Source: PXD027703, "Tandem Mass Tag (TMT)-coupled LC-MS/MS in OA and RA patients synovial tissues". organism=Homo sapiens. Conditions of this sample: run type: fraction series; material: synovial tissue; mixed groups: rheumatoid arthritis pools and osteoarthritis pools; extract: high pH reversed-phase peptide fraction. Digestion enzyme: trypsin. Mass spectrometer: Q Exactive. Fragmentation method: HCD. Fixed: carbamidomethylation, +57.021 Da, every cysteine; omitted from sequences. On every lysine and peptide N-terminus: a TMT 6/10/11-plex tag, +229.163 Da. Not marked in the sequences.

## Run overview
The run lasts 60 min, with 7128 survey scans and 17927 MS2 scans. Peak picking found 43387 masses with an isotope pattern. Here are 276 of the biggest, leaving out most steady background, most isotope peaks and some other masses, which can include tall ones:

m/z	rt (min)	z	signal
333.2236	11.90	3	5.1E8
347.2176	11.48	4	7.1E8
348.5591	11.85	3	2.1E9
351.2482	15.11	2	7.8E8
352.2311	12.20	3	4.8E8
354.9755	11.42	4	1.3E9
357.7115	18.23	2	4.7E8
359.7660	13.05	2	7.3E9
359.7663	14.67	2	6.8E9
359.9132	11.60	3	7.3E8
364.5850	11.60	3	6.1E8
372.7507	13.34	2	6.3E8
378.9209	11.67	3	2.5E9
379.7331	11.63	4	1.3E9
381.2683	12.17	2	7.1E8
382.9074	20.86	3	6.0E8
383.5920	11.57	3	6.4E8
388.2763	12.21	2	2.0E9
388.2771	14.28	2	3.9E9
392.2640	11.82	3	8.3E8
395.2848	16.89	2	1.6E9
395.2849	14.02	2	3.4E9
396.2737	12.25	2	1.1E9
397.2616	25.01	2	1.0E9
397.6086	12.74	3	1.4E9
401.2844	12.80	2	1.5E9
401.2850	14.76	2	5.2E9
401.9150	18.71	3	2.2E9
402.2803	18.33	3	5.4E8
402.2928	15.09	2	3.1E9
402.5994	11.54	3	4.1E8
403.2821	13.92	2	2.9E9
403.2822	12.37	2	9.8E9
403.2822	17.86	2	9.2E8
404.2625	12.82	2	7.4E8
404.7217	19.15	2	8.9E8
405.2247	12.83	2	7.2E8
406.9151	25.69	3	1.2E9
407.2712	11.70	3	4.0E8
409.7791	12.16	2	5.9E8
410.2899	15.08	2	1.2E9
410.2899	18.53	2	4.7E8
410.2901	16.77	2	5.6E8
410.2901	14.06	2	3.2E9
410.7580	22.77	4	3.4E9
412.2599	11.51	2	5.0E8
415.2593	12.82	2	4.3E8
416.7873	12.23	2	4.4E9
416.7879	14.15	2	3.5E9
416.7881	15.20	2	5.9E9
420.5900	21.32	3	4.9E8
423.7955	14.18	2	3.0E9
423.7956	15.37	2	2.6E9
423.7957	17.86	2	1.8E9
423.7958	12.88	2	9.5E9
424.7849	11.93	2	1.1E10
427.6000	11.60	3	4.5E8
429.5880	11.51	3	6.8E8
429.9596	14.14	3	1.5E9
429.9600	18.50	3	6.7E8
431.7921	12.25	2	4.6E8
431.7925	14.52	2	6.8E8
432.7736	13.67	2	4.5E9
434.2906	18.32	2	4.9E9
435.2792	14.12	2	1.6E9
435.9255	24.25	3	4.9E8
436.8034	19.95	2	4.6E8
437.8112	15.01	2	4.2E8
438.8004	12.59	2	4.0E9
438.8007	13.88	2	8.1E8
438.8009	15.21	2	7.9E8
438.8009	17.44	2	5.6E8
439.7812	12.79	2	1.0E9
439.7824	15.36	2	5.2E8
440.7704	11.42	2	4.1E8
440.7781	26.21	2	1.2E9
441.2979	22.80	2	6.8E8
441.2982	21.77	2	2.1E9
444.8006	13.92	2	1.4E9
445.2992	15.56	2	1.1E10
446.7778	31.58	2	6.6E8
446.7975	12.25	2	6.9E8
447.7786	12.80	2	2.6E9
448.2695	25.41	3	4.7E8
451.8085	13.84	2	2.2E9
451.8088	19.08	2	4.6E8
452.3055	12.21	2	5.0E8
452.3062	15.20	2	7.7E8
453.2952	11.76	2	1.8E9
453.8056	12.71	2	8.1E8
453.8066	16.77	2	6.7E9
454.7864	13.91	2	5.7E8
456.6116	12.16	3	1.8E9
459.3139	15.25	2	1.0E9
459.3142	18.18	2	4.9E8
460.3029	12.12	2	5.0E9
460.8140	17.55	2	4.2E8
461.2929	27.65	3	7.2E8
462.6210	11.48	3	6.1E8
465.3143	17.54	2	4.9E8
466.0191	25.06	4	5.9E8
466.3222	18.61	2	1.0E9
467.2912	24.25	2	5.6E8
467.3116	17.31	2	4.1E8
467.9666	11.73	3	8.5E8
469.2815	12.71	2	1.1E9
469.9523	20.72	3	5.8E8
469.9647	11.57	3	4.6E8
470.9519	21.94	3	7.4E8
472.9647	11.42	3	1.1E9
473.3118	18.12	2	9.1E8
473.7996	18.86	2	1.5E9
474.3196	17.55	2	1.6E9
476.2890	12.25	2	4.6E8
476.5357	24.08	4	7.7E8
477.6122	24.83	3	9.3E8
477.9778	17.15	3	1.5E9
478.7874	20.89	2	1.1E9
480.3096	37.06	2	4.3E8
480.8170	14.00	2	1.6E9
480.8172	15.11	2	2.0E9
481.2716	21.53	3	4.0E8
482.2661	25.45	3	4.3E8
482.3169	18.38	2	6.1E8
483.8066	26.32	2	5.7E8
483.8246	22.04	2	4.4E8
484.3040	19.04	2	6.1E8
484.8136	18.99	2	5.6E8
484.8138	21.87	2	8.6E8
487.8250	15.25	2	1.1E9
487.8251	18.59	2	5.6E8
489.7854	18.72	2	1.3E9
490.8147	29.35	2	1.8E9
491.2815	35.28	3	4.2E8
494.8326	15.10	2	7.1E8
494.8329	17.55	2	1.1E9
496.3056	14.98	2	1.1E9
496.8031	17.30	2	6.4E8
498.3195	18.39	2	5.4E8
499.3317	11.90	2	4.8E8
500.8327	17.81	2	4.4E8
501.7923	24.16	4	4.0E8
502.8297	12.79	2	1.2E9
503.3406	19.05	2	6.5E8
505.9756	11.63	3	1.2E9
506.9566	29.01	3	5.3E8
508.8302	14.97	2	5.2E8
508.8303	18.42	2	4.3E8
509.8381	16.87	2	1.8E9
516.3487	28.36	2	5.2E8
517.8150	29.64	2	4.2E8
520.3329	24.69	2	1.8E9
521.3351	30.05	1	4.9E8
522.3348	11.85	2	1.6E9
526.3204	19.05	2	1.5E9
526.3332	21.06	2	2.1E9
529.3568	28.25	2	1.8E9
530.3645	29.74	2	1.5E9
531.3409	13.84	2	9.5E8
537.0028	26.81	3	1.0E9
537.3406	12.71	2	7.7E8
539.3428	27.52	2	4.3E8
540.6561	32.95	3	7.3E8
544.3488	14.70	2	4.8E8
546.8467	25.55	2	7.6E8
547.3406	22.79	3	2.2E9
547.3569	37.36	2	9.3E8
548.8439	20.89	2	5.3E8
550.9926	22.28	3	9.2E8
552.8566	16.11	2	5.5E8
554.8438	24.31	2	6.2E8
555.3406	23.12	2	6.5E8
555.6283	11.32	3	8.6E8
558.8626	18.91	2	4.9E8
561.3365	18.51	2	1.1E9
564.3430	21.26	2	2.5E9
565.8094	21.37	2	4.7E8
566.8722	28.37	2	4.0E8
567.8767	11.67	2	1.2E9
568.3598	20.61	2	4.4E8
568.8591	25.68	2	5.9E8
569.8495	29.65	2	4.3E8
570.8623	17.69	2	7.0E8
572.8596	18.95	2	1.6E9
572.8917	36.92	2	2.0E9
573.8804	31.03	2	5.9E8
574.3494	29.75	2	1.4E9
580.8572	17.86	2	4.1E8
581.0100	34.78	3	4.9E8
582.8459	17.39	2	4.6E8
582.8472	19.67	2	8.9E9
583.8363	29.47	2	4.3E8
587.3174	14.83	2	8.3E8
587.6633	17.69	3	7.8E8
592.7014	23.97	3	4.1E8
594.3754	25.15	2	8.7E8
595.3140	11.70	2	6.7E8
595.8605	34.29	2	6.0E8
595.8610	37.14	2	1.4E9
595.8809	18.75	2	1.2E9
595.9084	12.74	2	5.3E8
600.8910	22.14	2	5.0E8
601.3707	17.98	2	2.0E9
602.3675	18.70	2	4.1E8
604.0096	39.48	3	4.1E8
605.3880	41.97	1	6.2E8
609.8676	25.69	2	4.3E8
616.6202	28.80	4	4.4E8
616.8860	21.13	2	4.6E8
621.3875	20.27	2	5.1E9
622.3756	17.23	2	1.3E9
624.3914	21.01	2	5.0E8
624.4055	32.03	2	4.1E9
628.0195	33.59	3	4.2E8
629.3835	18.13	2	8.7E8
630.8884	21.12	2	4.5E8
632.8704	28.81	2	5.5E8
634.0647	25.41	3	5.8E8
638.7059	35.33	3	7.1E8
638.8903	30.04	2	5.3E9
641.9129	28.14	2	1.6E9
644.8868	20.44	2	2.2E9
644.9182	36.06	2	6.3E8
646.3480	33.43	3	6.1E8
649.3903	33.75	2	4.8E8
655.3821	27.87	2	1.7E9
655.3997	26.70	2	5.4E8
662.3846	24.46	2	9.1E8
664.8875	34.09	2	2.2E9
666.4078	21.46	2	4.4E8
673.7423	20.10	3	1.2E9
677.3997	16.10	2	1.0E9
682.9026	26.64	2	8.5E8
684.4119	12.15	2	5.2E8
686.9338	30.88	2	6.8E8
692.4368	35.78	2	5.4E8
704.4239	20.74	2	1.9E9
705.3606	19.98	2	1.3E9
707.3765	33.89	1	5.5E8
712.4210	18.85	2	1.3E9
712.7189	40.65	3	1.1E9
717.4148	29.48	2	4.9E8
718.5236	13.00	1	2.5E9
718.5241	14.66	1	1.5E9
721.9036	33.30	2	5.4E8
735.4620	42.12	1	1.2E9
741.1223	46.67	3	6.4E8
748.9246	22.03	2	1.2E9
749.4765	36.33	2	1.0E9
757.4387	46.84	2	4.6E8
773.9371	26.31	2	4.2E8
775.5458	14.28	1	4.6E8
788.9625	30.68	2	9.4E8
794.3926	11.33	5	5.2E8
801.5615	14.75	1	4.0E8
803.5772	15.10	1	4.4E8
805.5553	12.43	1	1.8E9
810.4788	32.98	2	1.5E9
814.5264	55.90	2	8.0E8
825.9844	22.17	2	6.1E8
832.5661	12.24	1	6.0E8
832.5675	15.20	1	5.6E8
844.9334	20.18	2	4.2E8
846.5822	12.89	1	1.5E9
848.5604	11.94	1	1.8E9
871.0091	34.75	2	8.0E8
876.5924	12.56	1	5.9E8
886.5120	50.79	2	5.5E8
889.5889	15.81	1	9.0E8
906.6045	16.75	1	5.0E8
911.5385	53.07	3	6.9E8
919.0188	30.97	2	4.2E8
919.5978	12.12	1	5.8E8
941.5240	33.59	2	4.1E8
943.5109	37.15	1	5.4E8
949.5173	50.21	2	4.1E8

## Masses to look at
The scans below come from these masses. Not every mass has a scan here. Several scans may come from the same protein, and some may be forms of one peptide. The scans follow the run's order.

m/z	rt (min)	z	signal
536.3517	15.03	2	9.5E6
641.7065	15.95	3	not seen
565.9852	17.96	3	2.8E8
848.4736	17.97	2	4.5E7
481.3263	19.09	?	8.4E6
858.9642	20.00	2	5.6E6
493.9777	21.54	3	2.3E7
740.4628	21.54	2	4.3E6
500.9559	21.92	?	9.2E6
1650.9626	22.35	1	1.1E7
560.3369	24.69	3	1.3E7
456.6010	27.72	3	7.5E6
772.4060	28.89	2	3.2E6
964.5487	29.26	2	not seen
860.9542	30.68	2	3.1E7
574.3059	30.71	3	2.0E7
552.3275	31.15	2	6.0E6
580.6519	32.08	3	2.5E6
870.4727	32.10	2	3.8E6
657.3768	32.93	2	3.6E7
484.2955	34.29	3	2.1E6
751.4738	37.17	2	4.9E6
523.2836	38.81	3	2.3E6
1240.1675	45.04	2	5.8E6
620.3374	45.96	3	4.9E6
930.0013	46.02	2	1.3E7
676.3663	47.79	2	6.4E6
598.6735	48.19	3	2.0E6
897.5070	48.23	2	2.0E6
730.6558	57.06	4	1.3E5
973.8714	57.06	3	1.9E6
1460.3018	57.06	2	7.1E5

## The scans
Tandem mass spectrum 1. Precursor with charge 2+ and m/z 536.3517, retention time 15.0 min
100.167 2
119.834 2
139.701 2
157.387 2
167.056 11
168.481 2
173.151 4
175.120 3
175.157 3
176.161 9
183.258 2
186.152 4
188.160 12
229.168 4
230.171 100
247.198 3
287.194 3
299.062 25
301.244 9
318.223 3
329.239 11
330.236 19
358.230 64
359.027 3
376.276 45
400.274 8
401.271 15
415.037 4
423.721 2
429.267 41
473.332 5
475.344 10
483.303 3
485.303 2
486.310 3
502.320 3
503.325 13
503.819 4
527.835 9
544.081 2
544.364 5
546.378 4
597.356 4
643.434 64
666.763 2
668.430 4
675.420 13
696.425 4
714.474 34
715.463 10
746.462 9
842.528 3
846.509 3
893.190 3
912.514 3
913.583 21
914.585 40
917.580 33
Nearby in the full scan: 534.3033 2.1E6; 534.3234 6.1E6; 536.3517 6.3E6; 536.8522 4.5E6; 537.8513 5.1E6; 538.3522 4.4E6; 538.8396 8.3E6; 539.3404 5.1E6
Peak assignments: 376.276 [y1], 473.332 [y2], 643.434 [y4], 714.474 [y5], 287.194 [b1], 358.230 [b2], 429.267 [b3], 696.425 [b6], 330.236 [a2], 401.271 [a3], 668.430 [a6], 527.835 [p-NH3++], 230.171 [tag ion]
Leading candidate: GAAGLPK
Probability: 85%

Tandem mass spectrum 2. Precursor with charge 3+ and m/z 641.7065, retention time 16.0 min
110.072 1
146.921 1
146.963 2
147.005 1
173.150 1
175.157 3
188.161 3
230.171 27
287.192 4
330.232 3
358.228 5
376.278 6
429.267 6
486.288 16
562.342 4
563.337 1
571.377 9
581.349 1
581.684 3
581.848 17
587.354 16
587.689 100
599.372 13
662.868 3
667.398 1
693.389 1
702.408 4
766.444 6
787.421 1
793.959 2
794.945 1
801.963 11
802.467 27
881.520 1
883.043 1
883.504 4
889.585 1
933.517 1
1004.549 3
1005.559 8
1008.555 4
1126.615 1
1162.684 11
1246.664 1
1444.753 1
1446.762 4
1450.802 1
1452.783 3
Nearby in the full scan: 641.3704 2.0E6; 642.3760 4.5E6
Peak assignments: -
Leading candidate: unassigned

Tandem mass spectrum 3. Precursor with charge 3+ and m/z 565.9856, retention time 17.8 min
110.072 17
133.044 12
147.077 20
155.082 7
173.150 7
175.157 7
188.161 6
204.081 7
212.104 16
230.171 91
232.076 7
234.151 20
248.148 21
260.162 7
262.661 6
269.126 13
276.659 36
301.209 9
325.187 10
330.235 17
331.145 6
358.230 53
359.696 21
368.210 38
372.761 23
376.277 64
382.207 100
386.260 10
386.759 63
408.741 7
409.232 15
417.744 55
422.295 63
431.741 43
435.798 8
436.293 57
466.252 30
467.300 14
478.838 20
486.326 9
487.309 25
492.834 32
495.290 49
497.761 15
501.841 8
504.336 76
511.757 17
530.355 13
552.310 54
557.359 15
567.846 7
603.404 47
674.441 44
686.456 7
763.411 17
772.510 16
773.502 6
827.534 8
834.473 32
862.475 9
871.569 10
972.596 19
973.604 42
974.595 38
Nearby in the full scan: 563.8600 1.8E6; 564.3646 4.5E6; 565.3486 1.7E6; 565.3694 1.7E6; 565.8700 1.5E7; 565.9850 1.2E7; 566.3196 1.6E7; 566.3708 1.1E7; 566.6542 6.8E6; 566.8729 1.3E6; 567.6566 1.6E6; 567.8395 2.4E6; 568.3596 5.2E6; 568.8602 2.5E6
Peak assignments: 376.277 [y1], 504.336 [y2], 603.404 [y3], 674.441 [y4], 834.473 [y5], 417.744 [y5++], 358.230 [b1], 495.290 [b2], 248.148 [b2++], 552.310 [b3], 276.659 [b3++], 325.187 [b4++], 763.411 [b5], 382.207 [b5++], 862.475 [b6], 431.741 [b6++], 511.757 [b7++], 486.326 [y2-H2O], 487.309 [y2-NH3], 330.235 [a1], 155.082 [GP internal], 204.081 [CA-CO internal], 212.104 [PN internal], 232.076 [CA internal], 269.126 [GPN internal], 331.145 [VCA internal], 110.072 [H immonium], 133.044 [C(cam) immonium], 230.171 [tag ion]
Leading candidate: QHGPNVCAVQK
Probability: 99%

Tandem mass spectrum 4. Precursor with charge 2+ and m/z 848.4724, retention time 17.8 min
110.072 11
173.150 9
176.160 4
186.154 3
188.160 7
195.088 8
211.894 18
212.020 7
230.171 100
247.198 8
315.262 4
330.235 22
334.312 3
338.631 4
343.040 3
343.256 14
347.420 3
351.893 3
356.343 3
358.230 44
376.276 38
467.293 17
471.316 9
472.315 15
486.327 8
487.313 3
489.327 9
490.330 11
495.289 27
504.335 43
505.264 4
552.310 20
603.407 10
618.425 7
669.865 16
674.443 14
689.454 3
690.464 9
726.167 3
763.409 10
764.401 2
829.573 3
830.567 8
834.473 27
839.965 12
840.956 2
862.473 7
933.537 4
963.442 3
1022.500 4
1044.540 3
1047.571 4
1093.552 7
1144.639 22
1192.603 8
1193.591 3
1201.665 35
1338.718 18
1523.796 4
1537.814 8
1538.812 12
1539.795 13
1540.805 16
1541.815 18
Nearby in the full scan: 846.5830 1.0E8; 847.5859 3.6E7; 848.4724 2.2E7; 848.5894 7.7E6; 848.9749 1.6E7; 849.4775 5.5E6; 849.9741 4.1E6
The same neutral mass as scan 3, at another charge and at about the same time. Recurring here: scan 3's b3, b5, b6, y1, y2, y3, y4 and y5.
Peak assignments: 376.276 [y1], 504.335 [y2], 603.407 [y3], 674.443 [y4], 834.473 [y5], 933.537 [y6], 1047.571 [y7], 1144.639 [y8], 1201.665 [y9], 1338.718 [y10], 669.865 [y10++], 358.230 [b1], 495.289 [b2], 552.310 [b3], 763.409 [b5], 862.473 [b6], 1022.500 [b7], 1093.552 [b8], 1192.603 [b9], 486.327 [y2-H2O], 487.313 [y2-NH3], 330.235 [a1], 467.293 [a2], 839.965 [p-NH3++], 195.088 [HG internal], 110.072 [H immonium], 230.171 [tag ion]
Leading candidate: QHGPNVCAVQK
Probability: 99%

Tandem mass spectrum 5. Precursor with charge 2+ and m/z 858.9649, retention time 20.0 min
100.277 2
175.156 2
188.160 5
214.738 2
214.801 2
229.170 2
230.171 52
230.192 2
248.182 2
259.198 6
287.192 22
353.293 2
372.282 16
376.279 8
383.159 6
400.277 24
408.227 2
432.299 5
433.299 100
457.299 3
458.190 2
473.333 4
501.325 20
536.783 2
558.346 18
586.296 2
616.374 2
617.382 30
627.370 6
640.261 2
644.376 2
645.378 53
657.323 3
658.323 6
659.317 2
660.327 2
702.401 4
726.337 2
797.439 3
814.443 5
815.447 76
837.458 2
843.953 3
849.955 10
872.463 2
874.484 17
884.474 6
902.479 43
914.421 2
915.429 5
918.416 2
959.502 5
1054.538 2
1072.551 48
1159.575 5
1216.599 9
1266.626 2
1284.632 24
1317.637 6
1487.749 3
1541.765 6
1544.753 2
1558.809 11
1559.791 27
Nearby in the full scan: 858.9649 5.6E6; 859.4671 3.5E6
Peak assignments: -
Leading candidate: not identified

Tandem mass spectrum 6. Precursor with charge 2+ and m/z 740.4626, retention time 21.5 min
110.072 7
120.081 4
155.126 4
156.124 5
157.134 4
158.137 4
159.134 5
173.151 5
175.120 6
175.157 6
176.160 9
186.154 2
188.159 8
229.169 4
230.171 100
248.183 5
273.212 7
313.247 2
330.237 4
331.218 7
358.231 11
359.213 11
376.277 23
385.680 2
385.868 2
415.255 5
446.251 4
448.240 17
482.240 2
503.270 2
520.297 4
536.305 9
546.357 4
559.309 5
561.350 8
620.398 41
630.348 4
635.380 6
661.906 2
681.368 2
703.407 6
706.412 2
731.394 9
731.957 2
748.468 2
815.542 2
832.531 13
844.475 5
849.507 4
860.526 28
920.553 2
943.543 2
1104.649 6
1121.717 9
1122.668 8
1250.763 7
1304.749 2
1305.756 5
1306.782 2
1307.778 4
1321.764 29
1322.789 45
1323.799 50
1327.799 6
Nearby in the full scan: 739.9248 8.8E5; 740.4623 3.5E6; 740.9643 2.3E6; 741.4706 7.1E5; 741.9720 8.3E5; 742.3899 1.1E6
Peak assignments: 376.277 [y1], 620.398 [y3], 1121.717 [y6], 359.213 [b1], 446.251 [b2], 503.270 [b3], 860.526 [b4], 1104.649 [b6], 331.218 [a1], 832.531 [a4], 120.081 [F immonium], 230.171 [tag ion]
Leading candidate: ESGKPFK
Probability: 85%

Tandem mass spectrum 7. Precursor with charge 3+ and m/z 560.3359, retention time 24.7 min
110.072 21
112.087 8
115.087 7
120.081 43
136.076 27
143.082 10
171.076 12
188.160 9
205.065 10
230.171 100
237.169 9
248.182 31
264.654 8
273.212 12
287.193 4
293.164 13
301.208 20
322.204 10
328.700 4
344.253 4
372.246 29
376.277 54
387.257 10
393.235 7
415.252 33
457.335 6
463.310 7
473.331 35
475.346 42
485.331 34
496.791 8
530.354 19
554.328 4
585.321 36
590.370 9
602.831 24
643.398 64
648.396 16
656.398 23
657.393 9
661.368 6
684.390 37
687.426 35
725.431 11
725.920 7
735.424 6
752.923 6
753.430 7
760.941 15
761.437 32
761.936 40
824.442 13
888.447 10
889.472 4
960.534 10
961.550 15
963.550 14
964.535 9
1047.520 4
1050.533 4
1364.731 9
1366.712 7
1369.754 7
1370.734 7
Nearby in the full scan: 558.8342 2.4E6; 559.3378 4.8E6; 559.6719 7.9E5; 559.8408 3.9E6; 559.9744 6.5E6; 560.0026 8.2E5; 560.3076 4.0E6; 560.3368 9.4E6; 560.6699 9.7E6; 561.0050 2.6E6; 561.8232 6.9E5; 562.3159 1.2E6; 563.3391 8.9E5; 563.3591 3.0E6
Peak assignments: 376.277 [y1], 475.346 [y2], 590.370 [y3], 687.426 [y4], 301.208 [b1], 372.246 [b2], 485.331 [b3], 648.396 [b4], 735.424 [b5], 496.791 [b7++], 602.831 [b9++], 273.212 [a1], 344.253 [a2], 457.335 [a3], 554.328 [p-H2O+++], 112.087 [R-NH3 immonium], 136.076 [Y immonium], 230.171 [tag ion]
Leading candidate: AAIYSTRPDVK
Probability: 99%

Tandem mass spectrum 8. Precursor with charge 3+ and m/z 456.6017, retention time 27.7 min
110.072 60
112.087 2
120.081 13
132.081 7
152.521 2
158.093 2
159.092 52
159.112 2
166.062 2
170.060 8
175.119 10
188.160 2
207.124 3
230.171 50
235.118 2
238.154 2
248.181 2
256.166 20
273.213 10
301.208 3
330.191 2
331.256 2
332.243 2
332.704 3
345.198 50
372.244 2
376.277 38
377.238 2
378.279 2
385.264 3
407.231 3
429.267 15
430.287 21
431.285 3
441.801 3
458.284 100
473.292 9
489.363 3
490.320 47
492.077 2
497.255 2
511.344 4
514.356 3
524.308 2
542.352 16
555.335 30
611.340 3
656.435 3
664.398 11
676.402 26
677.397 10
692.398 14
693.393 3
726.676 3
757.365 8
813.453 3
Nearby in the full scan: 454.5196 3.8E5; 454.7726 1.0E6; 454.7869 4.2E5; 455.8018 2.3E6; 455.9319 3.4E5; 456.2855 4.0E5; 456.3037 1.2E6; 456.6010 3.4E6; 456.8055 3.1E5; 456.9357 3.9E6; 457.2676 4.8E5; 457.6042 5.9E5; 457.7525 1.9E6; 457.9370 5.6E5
Peak assignments: 376.277 [y1], 490.320 [y2], 676.402 [y3], 813.453 [y4], 407.231 [y4++], 345.198 [b1], 458.284 [b2], 555.335 [b3], 692.398 [b4], 473.292 [y2-NH3], 330.191 [y3-NH3++], 430.287 [a2], 664.398 [a4], 207.124 [PH-CO internal], 235.118 [PH internal], 110.072 [H immonium], 159.092 [W immonium], 230.171 [tag ion]
Leading candidate: DLPHWNK
Probability: 99%

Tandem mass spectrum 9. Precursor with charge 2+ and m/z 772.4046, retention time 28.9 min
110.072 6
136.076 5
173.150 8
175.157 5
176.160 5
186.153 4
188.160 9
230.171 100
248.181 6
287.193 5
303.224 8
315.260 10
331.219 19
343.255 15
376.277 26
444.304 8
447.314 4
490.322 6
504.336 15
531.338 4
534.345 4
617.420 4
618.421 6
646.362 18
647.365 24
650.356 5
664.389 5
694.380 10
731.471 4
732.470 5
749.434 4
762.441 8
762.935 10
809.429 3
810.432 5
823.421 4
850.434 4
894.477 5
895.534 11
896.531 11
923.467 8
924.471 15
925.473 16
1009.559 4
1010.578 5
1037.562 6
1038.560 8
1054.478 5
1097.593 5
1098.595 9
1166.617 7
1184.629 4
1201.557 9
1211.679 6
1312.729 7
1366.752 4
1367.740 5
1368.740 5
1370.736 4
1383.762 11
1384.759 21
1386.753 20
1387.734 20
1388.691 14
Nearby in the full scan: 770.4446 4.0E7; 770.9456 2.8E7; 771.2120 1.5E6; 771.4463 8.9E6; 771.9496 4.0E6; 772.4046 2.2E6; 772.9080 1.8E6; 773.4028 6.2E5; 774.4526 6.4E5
Peak assignments: 376.277 [y1], 447.314 [y2], 534.345 [y3], 694.380 [y4], 823.421 [y5], 1054.478 [y7], 1201.557 [y8], 343.255 [b1], 490.322 [b2], 650.356 [b3], 850.434 [b5], 315.260 [a1], 230.171 [tag ion]
Leading candidate: IFCAECSAK
Probability: 99%

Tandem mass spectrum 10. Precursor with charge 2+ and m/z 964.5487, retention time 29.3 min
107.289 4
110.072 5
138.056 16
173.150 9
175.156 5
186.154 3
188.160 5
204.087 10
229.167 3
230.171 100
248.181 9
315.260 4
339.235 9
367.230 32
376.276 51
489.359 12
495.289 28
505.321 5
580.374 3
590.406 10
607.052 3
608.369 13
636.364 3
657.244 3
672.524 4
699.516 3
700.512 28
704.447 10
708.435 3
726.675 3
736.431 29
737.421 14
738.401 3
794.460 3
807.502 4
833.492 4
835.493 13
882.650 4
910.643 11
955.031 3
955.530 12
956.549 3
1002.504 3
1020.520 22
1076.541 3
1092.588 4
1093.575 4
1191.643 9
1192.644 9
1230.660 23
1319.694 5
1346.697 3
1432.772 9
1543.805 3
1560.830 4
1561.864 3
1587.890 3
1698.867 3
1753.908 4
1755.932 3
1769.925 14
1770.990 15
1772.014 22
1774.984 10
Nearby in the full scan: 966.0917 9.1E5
Peak assignments: 376.276 [y1], 489.359 [y2], 590.406 [y3], 704.447 [y4], 833.492 [y5], 1092.588 [y7], 1191.643 [y8], 1319.694 [y9], 367.230 [b1], 495.289 [b2], 608.369 [b3], 736.431 [b4], 835.493 [b5], 1543.805 [y11-NH3], 339.235 [a1], 580.374 [a3], 708.435 [a4], 807.502 [a5], 955.031 [p-H2O++], 955.530 [p-NH3++], 110.072 [H immonium], 230.171 [tag ion], 1192.644 [y8 isotope]
Leading candidate: HQLQVQMENTLK with an M+1 precursor
Probability: 98%

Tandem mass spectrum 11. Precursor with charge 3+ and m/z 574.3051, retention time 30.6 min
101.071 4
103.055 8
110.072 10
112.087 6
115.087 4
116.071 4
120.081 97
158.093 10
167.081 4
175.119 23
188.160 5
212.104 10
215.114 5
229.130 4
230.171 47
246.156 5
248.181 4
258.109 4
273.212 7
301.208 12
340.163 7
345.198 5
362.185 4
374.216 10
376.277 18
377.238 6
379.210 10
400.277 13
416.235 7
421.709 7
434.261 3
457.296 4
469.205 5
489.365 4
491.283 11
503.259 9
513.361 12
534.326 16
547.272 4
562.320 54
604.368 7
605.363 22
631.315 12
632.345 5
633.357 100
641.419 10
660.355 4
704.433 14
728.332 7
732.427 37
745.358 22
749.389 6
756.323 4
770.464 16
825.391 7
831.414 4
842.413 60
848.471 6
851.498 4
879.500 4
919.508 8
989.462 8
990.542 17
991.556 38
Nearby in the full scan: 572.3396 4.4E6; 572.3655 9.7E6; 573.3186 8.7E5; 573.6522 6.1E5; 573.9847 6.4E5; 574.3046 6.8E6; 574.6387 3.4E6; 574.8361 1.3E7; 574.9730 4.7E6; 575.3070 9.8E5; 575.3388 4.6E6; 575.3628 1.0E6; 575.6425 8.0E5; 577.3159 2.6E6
Peak assignments: 175.119 [y1], 246.156 [y2], 374.216 [y3], 503.259 [y4], 631.315 [y5], 745.358 [y6], 842.413 [y7], 421.709 [y7++], 377.238 [b1], 434.261 [b2], 491.283 [b3], 562.320 [b4], 633.357 [b5], 732.427 [b6], 879.500 [b7], 158.093 [y1-NH3], 229.130 [y2-NH3], 728.332 [y6-NH3], 825.391 [y7-NH3], 534.326 [a4], 605.363 [a5], 704.433 [a6], 851.498 [a7], 212.104 [PN internal], 258.109 [QE internal], 340.163 [PNQ internal], 469.205 [PNQE internal], 101.071 [Q immonium], 112.087 [R-NH3 immonium], 120.081 [F immonium], 230.171 [tag ion]
Leading candidate: FGGAAVFPNQEQAR
Probability: 99%
Apparently also in the isolation window: AVLQEFGR (2+, m/z 574.84): 379.210 [y3], 400.277 [b2], 513.361 [b3], 641.419 [b4], 770.464 [b5]

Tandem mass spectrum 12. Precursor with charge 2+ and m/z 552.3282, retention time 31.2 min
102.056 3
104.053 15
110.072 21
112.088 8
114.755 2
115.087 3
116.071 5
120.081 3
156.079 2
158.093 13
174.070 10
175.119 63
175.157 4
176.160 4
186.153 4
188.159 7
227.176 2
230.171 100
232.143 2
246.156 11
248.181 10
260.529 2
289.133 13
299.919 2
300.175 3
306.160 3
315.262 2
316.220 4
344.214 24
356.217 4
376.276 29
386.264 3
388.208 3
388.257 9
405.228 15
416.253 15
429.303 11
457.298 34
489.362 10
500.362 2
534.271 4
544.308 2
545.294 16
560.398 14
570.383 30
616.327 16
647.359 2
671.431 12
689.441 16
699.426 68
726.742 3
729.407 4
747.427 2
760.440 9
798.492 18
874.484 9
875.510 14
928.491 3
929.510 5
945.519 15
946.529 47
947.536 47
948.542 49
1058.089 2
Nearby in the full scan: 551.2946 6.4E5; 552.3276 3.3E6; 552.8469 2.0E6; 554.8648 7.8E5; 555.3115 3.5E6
Peak assignments: 175.119 [y1], 306.160 [y2], 405.228 [y3], 534.271 [y4], 647.359 [y5], 760.440 [y6], 344.214 [b1], 457.298 [b2], 570.383 [b3], 699.426 [b4], 798.492 [b5], 158.093 [y1-NH3], 289.133 [y2-NH3], 316.220 [a1], 429.303 [a2], 671.431 [a4], 356.217 [LIE internal], 102.056 [E immonium], 104.053 [M immonium], 112.088 [R-NH3 immonium], 230.171 [tag ion]
Leading candidate: NLIEVMR
Probability: 99%

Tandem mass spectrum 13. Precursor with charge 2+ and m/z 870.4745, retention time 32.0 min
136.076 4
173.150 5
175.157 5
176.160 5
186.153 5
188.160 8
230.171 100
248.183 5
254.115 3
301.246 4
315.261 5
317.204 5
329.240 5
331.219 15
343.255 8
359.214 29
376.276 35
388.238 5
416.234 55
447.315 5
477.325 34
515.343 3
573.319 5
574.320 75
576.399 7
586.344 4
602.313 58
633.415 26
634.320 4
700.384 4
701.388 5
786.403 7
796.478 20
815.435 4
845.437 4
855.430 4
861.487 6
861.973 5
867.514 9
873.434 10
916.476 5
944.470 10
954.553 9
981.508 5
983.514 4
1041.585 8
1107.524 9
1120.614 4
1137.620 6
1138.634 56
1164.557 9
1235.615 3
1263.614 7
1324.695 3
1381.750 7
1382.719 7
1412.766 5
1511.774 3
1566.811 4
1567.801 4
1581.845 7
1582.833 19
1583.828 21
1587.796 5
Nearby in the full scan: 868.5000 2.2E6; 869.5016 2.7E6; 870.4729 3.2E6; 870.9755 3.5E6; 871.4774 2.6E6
Peak assignments: 376.276 [y1], 477.325 [y2], 576.399 [y3], 633.415 [y4], 796.478 [y5], 867.514 [y6], 954.553 [y7], 1041.585 [y8], 1138.634 [y9], 1324.695 [y10], 1381.750 [y11], 359.214 [b1], 416.234 [b2], 602.313 [b3], 786.403 [b5], 873.434 [b6], 944.470 [b7], 1107.524 [b8], 1164.557 [b9], 1263.614 [b10], 1120.614 [y9-H2O], 855.430 [b6-H2O], 331.219 [a1], 388.238 [a2], 574.320 [a3], 845.437 [a6], 916.476 [a7], 861.973 [p-NH3++], 136.076 [Y immonium], 230.171 [tag ion]
Leading candidate: EGWPSSAYGVTK
Probability: 99%

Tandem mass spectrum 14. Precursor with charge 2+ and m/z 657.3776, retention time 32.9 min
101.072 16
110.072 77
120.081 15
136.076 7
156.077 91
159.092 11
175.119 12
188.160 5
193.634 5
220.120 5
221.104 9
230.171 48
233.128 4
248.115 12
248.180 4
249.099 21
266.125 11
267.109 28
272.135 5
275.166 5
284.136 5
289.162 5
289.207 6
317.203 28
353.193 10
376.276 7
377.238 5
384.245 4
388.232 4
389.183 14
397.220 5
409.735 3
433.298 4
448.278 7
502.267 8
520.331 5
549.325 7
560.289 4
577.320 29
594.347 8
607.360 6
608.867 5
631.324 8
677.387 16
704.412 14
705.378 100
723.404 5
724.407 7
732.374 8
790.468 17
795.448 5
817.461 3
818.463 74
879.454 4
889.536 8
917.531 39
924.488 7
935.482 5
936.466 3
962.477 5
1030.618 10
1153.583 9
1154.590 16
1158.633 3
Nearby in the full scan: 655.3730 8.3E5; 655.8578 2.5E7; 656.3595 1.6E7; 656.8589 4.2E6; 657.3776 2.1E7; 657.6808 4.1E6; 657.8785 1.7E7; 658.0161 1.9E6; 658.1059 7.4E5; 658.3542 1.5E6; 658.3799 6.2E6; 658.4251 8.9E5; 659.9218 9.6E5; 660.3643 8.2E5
Peak assignments: 156.077 [y1], 284.136 [y2], 397.220 [y3], 317.203 [b1], 577.320 [b3], 705.378 [b4], 818.463 [b5], 917.531 [b6], 1030.618 [b7], 266.125 [y2-H2O], 267.109 [y2-NH3], 289.207 [a1], 549.325 [a3], 677.387 [a4], 790.468 [a5], 889.536 [a6], 389.183 [PYQ internal], 502.267 [PYQL internal], 101.072 [Q immonium], 110.072 [H immonium], 136.076 [Y immonium], 230.171 [tag ion]
Leading candidate: SPYQLVLQH
Probability: 99%

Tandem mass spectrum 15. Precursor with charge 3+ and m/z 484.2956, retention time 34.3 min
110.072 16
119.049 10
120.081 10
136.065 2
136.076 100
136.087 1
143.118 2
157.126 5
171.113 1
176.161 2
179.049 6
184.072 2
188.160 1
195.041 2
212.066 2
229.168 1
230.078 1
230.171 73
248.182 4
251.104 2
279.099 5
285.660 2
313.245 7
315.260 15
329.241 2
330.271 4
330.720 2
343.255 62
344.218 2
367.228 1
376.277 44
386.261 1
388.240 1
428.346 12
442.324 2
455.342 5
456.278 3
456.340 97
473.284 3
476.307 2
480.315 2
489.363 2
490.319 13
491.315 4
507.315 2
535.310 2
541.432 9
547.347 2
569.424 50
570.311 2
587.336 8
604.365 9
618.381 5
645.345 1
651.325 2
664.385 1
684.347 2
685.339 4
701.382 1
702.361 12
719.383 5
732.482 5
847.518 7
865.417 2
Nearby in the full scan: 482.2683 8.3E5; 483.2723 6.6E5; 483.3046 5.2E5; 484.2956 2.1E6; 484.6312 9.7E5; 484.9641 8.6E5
Peak assignments: 376.277 [y1], 490.319 [y2], 604.365 [y3], 719.383 [y4], 343.255 [b1], 456.340 [b2], 569.424 [b3], 732.482 [b4], 847.518 [b5], 473.284 [y2-NH3], 587.336 [y3-NH3], 701.382 [y4-H2O], 702.361 [y4-NH3], 865.417 [y5-NH3], 315.260 [a1], 428.346 [a2], 541.432 [a3], 230.078 [DN internal], 251.104 [YD-CO internal], 279.099 [YD internal], 136.076 [Y immonium], 230.171 [tag ion]
Leading candidate: LLIYDNNK
Probability: 99%

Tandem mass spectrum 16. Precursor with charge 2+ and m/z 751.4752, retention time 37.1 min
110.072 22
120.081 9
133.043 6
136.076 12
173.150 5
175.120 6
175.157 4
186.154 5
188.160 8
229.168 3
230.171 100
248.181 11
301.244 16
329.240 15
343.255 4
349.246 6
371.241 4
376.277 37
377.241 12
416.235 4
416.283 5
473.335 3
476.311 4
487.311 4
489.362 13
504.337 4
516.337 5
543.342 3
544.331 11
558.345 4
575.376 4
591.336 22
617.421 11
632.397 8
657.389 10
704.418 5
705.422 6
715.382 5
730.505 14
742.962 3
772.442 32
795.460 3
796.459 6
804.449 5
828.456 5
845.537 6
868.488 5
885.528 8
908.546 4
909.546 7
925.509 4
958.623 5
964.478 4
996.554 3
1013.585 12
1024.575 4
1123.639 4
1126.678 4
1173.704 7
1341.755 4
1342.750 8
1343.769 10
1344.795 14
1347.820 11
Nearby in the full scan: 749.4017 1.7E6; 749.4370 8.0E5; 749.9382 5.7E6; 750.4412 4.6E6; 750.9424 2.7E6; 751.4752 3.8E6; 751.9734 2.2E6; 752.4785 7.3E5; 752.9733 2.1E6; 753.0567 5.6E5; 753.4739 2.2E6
Peak assignments: 376.277 [y1], 489.362 [y2], 617.421 [y3], 730.505 [y4], 845.537 [y5], 958.623 [y6], 1173.704 [y8], 329.240 [b1], 544.331 [b3], 772.442 [b5], 885.528 [b6], 1013.585 [b7], 1126.678 [b8], 996.554 [b7-NH3], 301.244 [a1], 516.337 [a3], 742.962 [p-NH3++], 230.171 [tag ion]
Leading candidate: VSQLDIQIK
Probability: 99%
Apparently also in the isolation window: FVDLYGAQK (2+, m/z 749.94): 476.311 [b2], 504.337 [y2], 575.376 [y3], 591.336 [b3], 632.397 [y4], 704.418 [b4], 795.460 [y5], 908.546 [y6]

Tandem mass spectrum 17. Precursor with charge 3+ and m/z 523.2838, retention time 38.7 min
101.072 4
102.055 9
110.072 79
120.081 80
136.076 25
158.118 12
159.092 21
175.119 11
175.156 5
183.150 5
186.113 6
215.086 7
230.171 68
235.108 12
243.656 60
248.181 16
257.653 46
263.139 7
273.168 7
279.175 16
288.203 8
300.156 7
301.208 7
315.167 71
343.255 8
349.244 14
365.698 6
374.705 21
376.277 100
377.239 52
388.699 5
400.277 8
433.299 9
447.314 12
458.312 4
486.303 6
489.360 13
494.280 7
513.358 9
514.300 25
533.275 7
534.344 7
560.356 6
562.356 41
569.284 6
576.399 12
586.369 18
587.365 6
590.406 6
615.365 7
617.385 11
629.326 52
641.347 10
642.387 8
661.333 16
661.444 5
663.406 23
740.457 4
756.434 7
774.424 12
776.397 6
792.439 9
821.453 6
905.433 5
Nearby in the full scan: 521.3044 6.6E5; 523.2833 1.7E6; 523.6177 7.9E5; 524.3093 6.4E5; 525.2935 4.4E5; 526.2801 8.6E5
Peak assignments: 376.277 [y1], 562.356 [y2], 663.406 [y3], 792.439 [y4], 377.239 [b1], 514.300 [b2], 257.653 [b2++], 629.326 [b3], 315.167 [b3++], 776.397 [b4], 388.699 [b4++], 905.433 [b5], 273.168 [y2-NH3++], 349.244 [a1], 486.303 [a2], 102.055 [E immonium], 110.072 [H immonium], 120.081 [F immonium], 159.092 [W immonium], 230.171 [tag ion]
Leading candidate: FHDFETWK
Probability: 99%

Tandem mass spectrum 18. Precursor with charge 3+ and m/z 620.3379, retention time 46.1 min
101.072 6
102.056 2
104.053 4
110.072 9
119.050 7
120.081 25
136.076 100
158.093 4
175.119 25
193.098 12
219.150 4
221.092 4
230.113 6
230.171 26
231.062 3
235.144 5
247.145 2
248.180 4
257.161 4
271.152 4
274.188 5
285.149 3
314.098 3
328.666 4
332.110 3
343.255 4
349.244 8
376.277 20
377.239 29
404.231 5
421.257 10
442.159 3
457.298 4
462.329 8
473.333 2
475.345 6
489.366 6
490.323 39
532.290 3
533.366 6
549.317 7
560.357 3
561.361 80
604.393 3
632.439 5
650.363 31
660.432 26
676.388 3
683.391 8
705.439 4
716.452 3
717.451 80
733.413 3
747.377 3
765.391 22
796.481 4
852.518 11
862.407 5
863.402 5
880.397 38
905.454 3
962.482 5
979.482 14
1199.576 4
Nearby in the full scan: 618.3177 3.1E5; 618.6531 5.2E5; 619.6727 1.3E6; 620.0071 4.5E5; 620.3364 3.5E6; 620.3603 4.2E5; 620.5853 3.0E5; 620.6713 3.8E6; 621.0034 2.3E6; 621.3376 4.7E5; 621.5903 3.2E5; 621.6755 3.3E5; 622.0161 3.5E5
Peak assignments: 175.119 [y1], 274.188 [y2], 421.257 [y3], 549.317 [y4], 650.363 [y5], 765.391 [y6], 979.482 [y8], 1199.576 [y10], 377.239 [b1], 490.323 [b2], 561.361 [b3], 660.432 [b4], 717.451 [b5], 158.093 [y1-NH3], 257.161 [y2-NH3], 404.231 [y3-NH3], 532.290 [y4-NH3], 747.377 [y6-H2O], 862.407 [y7-H2O], 349.244 [a1], 462.329 [a2], 533.366 [a3], 632.439 [a4], 193.098 [GY-CO internal], 219.150 [FV-CO internal], 221.092 [GY internal], 230.113 [TQ internal], 231.062 [DD internal], 247.145 [FV internal], 314.098 [DDT-H2O internal], 332.110 [DDT internal], 101.072 [Q immonium], 120.081 [F immonium], 136.076 [Y immonium], 230.171 [tag ion]
Leading candidate: FIAVGYVDDTQFVR
Probability: 99%

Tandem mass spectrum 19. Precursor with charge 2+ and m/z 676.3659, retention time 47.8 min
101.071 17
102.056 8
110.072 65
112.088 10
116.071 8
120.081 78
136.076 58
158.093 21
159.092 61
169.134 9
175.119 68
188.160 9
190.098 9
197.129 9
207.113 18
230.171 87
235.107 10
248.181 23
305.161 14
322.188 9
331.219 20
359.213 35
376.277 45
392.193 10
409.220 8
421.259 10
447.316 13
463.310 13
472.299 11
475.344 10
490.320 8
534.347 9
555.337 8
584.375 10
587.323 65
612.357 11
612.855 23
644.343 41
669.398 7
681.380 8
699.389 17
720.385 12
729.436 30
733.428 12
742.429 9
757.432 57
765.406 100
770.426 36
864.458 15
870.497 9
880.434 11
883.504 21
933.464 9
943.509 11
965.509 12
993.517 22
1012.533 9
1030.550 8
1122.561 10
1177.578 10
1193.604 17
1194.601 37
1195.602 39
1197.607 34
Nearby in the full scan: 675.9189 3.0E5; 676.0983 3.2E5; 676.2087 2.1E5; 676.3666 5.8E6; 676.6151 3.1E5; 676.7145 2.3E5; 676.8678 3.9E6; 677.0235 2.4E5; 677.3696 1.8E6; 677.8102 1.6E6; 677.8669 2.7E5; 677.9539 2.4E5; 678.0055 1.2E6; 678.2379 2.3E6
Peak assignments: 175.119 [y1], 322.188 [y2], 409.220 [y3], 765.406 [y6], 880.434 [y7], 993.517 [y8], 359.213 [b1], 472.299 [b2], 587.323 [b3], 644.343 [b4], 757.432 [b5], 943.509 [b6], 1030.550 [b7], 158.093 [y1-NH3], 305.161 [y2-NH3], 392.193 [y3-NH3], 1012.533 [b7-H2O], 331.219 [a1], 729.436 [a5], 207.113 [SF-CO internal], 235.107 [SF internal], 102.056 [E immonium], 112.088 [R-NH3 immonium], 120.081 [F immonium], 159.092 [W immonium], 230.171 [tag ion]
Leading candidate: ELDGLWSFR
Probability: 99%

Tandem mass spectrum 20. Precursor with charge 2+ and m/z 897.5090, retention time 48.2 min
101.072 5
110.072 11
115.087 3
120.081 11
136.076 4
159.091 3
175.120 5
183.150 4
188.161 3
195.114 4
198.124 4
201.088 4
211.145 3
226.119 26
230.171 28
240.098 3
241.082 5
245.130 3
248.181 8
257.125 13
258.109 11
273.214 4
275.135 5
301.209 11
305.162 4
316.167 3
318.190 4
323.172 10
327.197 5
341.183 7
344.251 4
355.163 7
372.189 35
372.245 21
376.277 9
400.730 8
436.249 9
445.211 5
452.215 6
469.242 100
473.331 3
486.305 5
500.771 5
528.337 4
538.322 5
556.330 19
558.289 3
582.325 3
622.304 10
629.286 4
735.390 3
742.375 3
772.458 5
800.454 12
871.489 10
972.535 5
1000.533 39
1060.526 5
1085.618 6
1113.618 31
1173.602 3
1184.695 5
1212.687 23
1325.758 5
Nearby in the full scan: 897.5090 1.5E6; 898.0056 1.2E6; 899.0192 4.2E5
Peak assignments: 275.135 [y2], 372.189 [y3], 469.242 [y4], 582.325 [y5], 301.209 [b1], 372.245 [b2], 556.330 [b4], 800.454 [b6], 871.489 [b7], 1000.533 [b8], 1113.618 [b9], 1212.687 [b10], 257.125 [y2-H2O], 258.109 [y2-NH3], 355.163 [y3-NH3], 452.215 [y4-NH3], 538.322 [b4-H2O], 273.214 [a1], 344.251 [a2], 528.337 [a4], 772.458 [a6], 972.535 [a8], 1085.618 [a9], 1184.695 [a10], 183.150 [LP-CO internal], 195.114 [PP internal], 198.124 [PQ-CO internal], 201.088 [AE internal], 211.145 [LP internal], 226.119 [PQ internal], 245.130 [PF internal], 316.167 [PFA internal], 323.172 [PPQ internal], 445.211 [PFAE internal], 101.072 [Q immonium], 120.081 [F immonium], 230.171 [tag ion]
Leading candidate: AAPSPFAELVLPPQQ
Probability: 99%

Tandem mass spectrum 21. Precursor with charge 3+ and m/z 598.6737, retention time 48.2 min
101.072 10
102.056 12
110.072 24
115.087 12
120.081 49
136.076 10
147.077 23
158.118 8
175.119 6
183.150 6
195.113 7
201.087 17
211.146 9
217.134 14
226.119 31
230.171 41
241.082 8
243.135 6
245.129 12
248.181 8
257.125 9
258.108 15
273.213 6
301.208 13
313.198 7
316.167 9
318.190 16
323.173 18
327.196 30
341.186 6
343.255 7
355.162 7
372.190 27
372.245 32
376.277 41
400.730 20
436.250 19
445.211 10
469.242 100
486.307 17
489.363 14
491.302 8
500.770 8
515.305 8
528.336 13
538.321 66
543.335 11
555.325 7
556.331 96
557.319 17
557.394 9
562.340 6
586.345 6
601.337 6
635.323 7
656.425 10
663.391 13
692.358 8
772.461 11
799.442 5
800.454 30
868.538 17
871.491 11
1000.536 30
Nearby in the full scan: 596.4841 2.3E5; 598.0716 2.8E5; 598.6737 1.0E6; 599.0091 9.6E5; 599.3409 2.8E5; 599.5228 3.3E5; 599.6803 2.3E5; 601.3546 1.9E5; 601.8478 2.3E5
The same neutral mass as scan 20, in a different charge state and at about the same time. Recurring here: that scan's b1, b2, b4, b6, b7, b8, y3 and y4.
Peak assignments: 147.077 [y1], 372.190 [y3], 469.242 [y4], 301.208 [b1], 372.245 [b2], 556.331 [b4], 800.454 [b6], 871.491 [b7], 1000.536 [b8], 257.125 [y2-H2O], 258.108 [y2-NH3], 355.162 [y3-NH3], 538.321 [b4-H2O], 273.213 [a1], 528.336 [a4], 772.461 [a6], 183.150 [LP-CO internal], 195.113 [PP internal], 201.087 [AE internal], 211.146 [LP internal], 217.134 [PF-CO internal], 226.119 [PQ internal], 243.135 [EL internal], 245.129 [PF internal], 316.167 [PFA internal], 323.173 [PPQ internal], 445.211 [PFAE internal], 101.072 [Q immonium], 102.056 [E immonium], 120.081 [F immonium], 230.171 [tag ion]
Leading candidate: AAPSPFAELVLPPQQ
Probability: 99%

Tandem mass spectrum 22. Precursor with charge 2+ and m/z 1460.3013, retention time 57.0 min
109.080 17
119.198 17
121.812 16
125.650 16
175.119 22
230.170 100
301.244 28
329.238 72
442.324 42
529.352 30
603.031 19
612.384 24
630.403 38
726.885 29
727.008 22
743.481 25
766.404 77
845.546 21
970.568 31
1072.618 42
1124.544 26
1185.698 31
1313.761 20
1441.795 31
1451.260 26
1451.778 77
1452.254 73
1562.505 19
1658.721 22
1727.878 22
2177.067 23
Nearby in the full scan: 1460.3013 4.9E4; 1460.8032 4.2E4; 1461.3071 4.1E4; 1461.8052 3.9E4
Peak assignments: 175.119 [y1], 766.404 [y6], 2177.067 [y18], 329.238 [b1], 442.324 [b2], 529.352 [b3], 630.403 [b4], 743.481 [b5], 1072.618 [b8], 1185.698 [b9], 1313.761 [b10], 1441.795 [b11], 612.384 [b4-H2O], 301.244 [a1], 1451.778 [p-NH3++], 230.170 [tag ion]
Leading candidate: VISTITNNIQQIIEIEDTFETLR
Probability: 99%

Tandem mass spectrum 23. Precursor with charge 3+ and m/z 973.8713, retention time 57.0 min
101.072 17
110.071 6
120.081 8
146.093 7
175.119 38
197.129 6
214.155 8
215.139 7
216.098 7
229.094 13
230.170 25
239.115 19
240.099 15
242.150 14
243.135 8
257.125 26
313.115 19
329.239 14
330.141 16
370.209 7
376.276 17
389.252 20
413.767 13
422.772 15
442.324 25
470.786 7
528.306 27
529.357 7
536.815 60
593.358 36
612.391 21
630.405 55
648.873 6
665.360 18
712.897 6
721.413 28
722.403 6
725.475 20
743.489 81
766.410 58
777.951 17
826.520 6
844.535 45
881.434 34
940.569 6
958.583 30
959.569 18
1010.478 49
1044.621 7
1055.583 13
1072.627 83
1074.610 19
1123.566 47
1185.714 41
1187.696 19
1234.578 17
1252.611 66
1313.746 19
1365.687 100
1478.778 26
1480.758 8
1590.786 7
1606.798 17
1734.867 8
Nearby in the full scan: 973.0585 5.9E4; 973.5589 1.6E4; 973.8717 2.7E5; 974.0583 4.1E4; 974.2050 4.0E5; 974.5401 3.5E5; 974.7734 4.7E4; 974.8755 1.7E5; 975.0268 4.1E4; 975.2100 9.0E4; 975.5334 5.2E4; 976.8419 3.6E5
Same neutral mass as scan 22, in a different charge state and at about the same time. The peaks in common include scan 22's b3, b4, b5, b8, b9, b10, y1 and y6.
Peak assignments: 175.119 [y1], 389.252 [y3], 665.360 [y5], 766.410 [y6], 881.434 [y7], 1010.478 [y8], 1123.566 [y9], 1252.611 [y10], 1365.687 [y11], 1478.778 [y12], 329.239 [b1], 442.324 [b2], 529.357 [b3], 630.405 [b4], 743.489 [b5], 844.535 [b6], 958.583 [b7], 1072.627 [b8], 1185.714 [b9], 1313.746 [b10], 612.391 [b4-H2O], 725.475 [b5-H2O], 826.520 [b6-H2O], 940.569 [b7-H2O], 1055.583 [b8-NH3], 1044.621 [a8], 197.129 [TI-H2O internal], 214.155 [IQ-CO internal], 215.139 [TI internal], 216.098 [TN internal], 229.094 [NN internal], 242.150 [IQ internal], 243.135 [IE internal], 257.125 [QQ internal], 330.141 [TNN internal], 370.209 [IQQ internal], 101.072 [Q immonium], 120.081 [F immonium], 230.170 [tag ion]
Leading candidate: VISTITNNIQQIIEIEDTFETLR
Probability: 99%

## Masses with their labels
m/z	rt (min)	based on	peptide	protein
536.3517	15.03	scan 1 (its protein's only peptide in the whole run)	GAAGLPK	UNCX (rests on one peptide)
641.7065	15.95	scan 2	unlabelled	-
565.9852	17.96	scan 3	QHGPNVCAVQK	TGFBI
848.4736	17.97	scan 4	QHGPNVCAVQK	TGFBI
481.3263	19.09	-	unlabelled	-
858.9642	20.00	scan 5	unlabelled	-
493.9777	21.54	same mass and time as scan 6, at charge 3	ESGKPFK	LGALS3
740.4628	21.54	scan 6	ESGKPFK	LGALS3
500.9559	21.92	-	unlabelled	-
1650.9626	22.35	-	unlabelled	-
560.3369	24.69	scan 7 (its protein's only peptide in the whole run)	AAIYSTRPDVK	ADD3 (rests on one peptide)
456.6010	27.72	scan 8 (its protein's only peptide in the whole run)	DLPHWNK	RRM2B (rests on one peptide)
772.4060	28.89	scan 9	IFCAECSAK	EEA1
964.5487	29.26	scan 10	HQLQVQMENTLK with an M+1 precursor	EEA1
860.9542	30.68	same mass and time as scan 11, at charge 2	FGGAAVFPNQEQAR	TYMP
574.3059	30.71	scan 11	FGGAAVFPNQEQAR	TYMP
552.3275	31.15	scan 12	NLIEVMR	SAMM50
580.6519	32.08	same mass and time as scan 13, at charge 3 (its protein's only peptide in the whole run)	EGWPSSAYGVTK	CBR1 (rests on one peptide)
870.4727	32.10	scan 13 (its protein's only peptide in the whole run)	EGWPSSAYGVTK	CBR1 (rests on one peptide)
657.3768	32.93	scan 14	SPYQLVLQH	TGFBI
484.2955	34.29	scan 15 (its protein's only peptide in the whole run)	LLIYDNNK	IGLV1-51 (rests on one peptide)
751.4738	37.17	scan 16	VSQLDIQIK	EEA1
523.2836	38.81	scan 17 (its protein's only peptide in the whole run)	FHDFETWK	CLCC1 (rests on one peptide)
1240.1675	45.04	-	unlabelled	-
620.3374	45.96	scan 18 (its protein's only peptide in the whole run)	FIAVGYVDDTQFVR	HLA-A (rests on one peptide)
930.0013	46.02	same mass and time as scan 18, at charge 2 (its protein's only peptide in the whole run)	FIAVGYVDDTQFVR	HLA-A (rests on one peptide)
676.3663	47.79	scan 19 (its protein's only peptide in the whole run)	ELDGLWSFR	GUSB (rests on one peptide)
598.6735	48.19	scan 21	AAPSPFAELVLPPQQ	TYMP
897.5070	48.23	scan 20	AAPSPFAELVLPPQQ	TYMP
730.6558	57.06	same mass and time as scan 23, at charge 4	VISTITNNIQQIIEIEDTFETLR	TGFBI
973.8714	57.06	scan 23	VISTITNNIQQIIEIEDTFETLR	TGFBI
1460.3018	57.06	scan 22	VISTITNNIQQIIEIEDTFETLR	TGFBI

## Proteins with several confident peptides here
- Scans 3, 4, 14, 22 and 23: 3 peptides of Transforming growth factor-beta-induced protein ig-h3 (TGFBI, Q15582). These scans cover residues 28-36, 43-53 and 235-257 of its 683 residues.
- Scans 9, 10 and 16: 3 peptides of Early endosome antigen 1 (EEA1, Q15075). These scans cover residues 637-645, 899-910 and 1380-1388 of its 1411 residues.
- Scans 11, 20 and 21: 2 peptides of Thymidine phosphorylase (TYMP, P19971). These scans cover residues 236-249 and 468-482 of its 482 residues.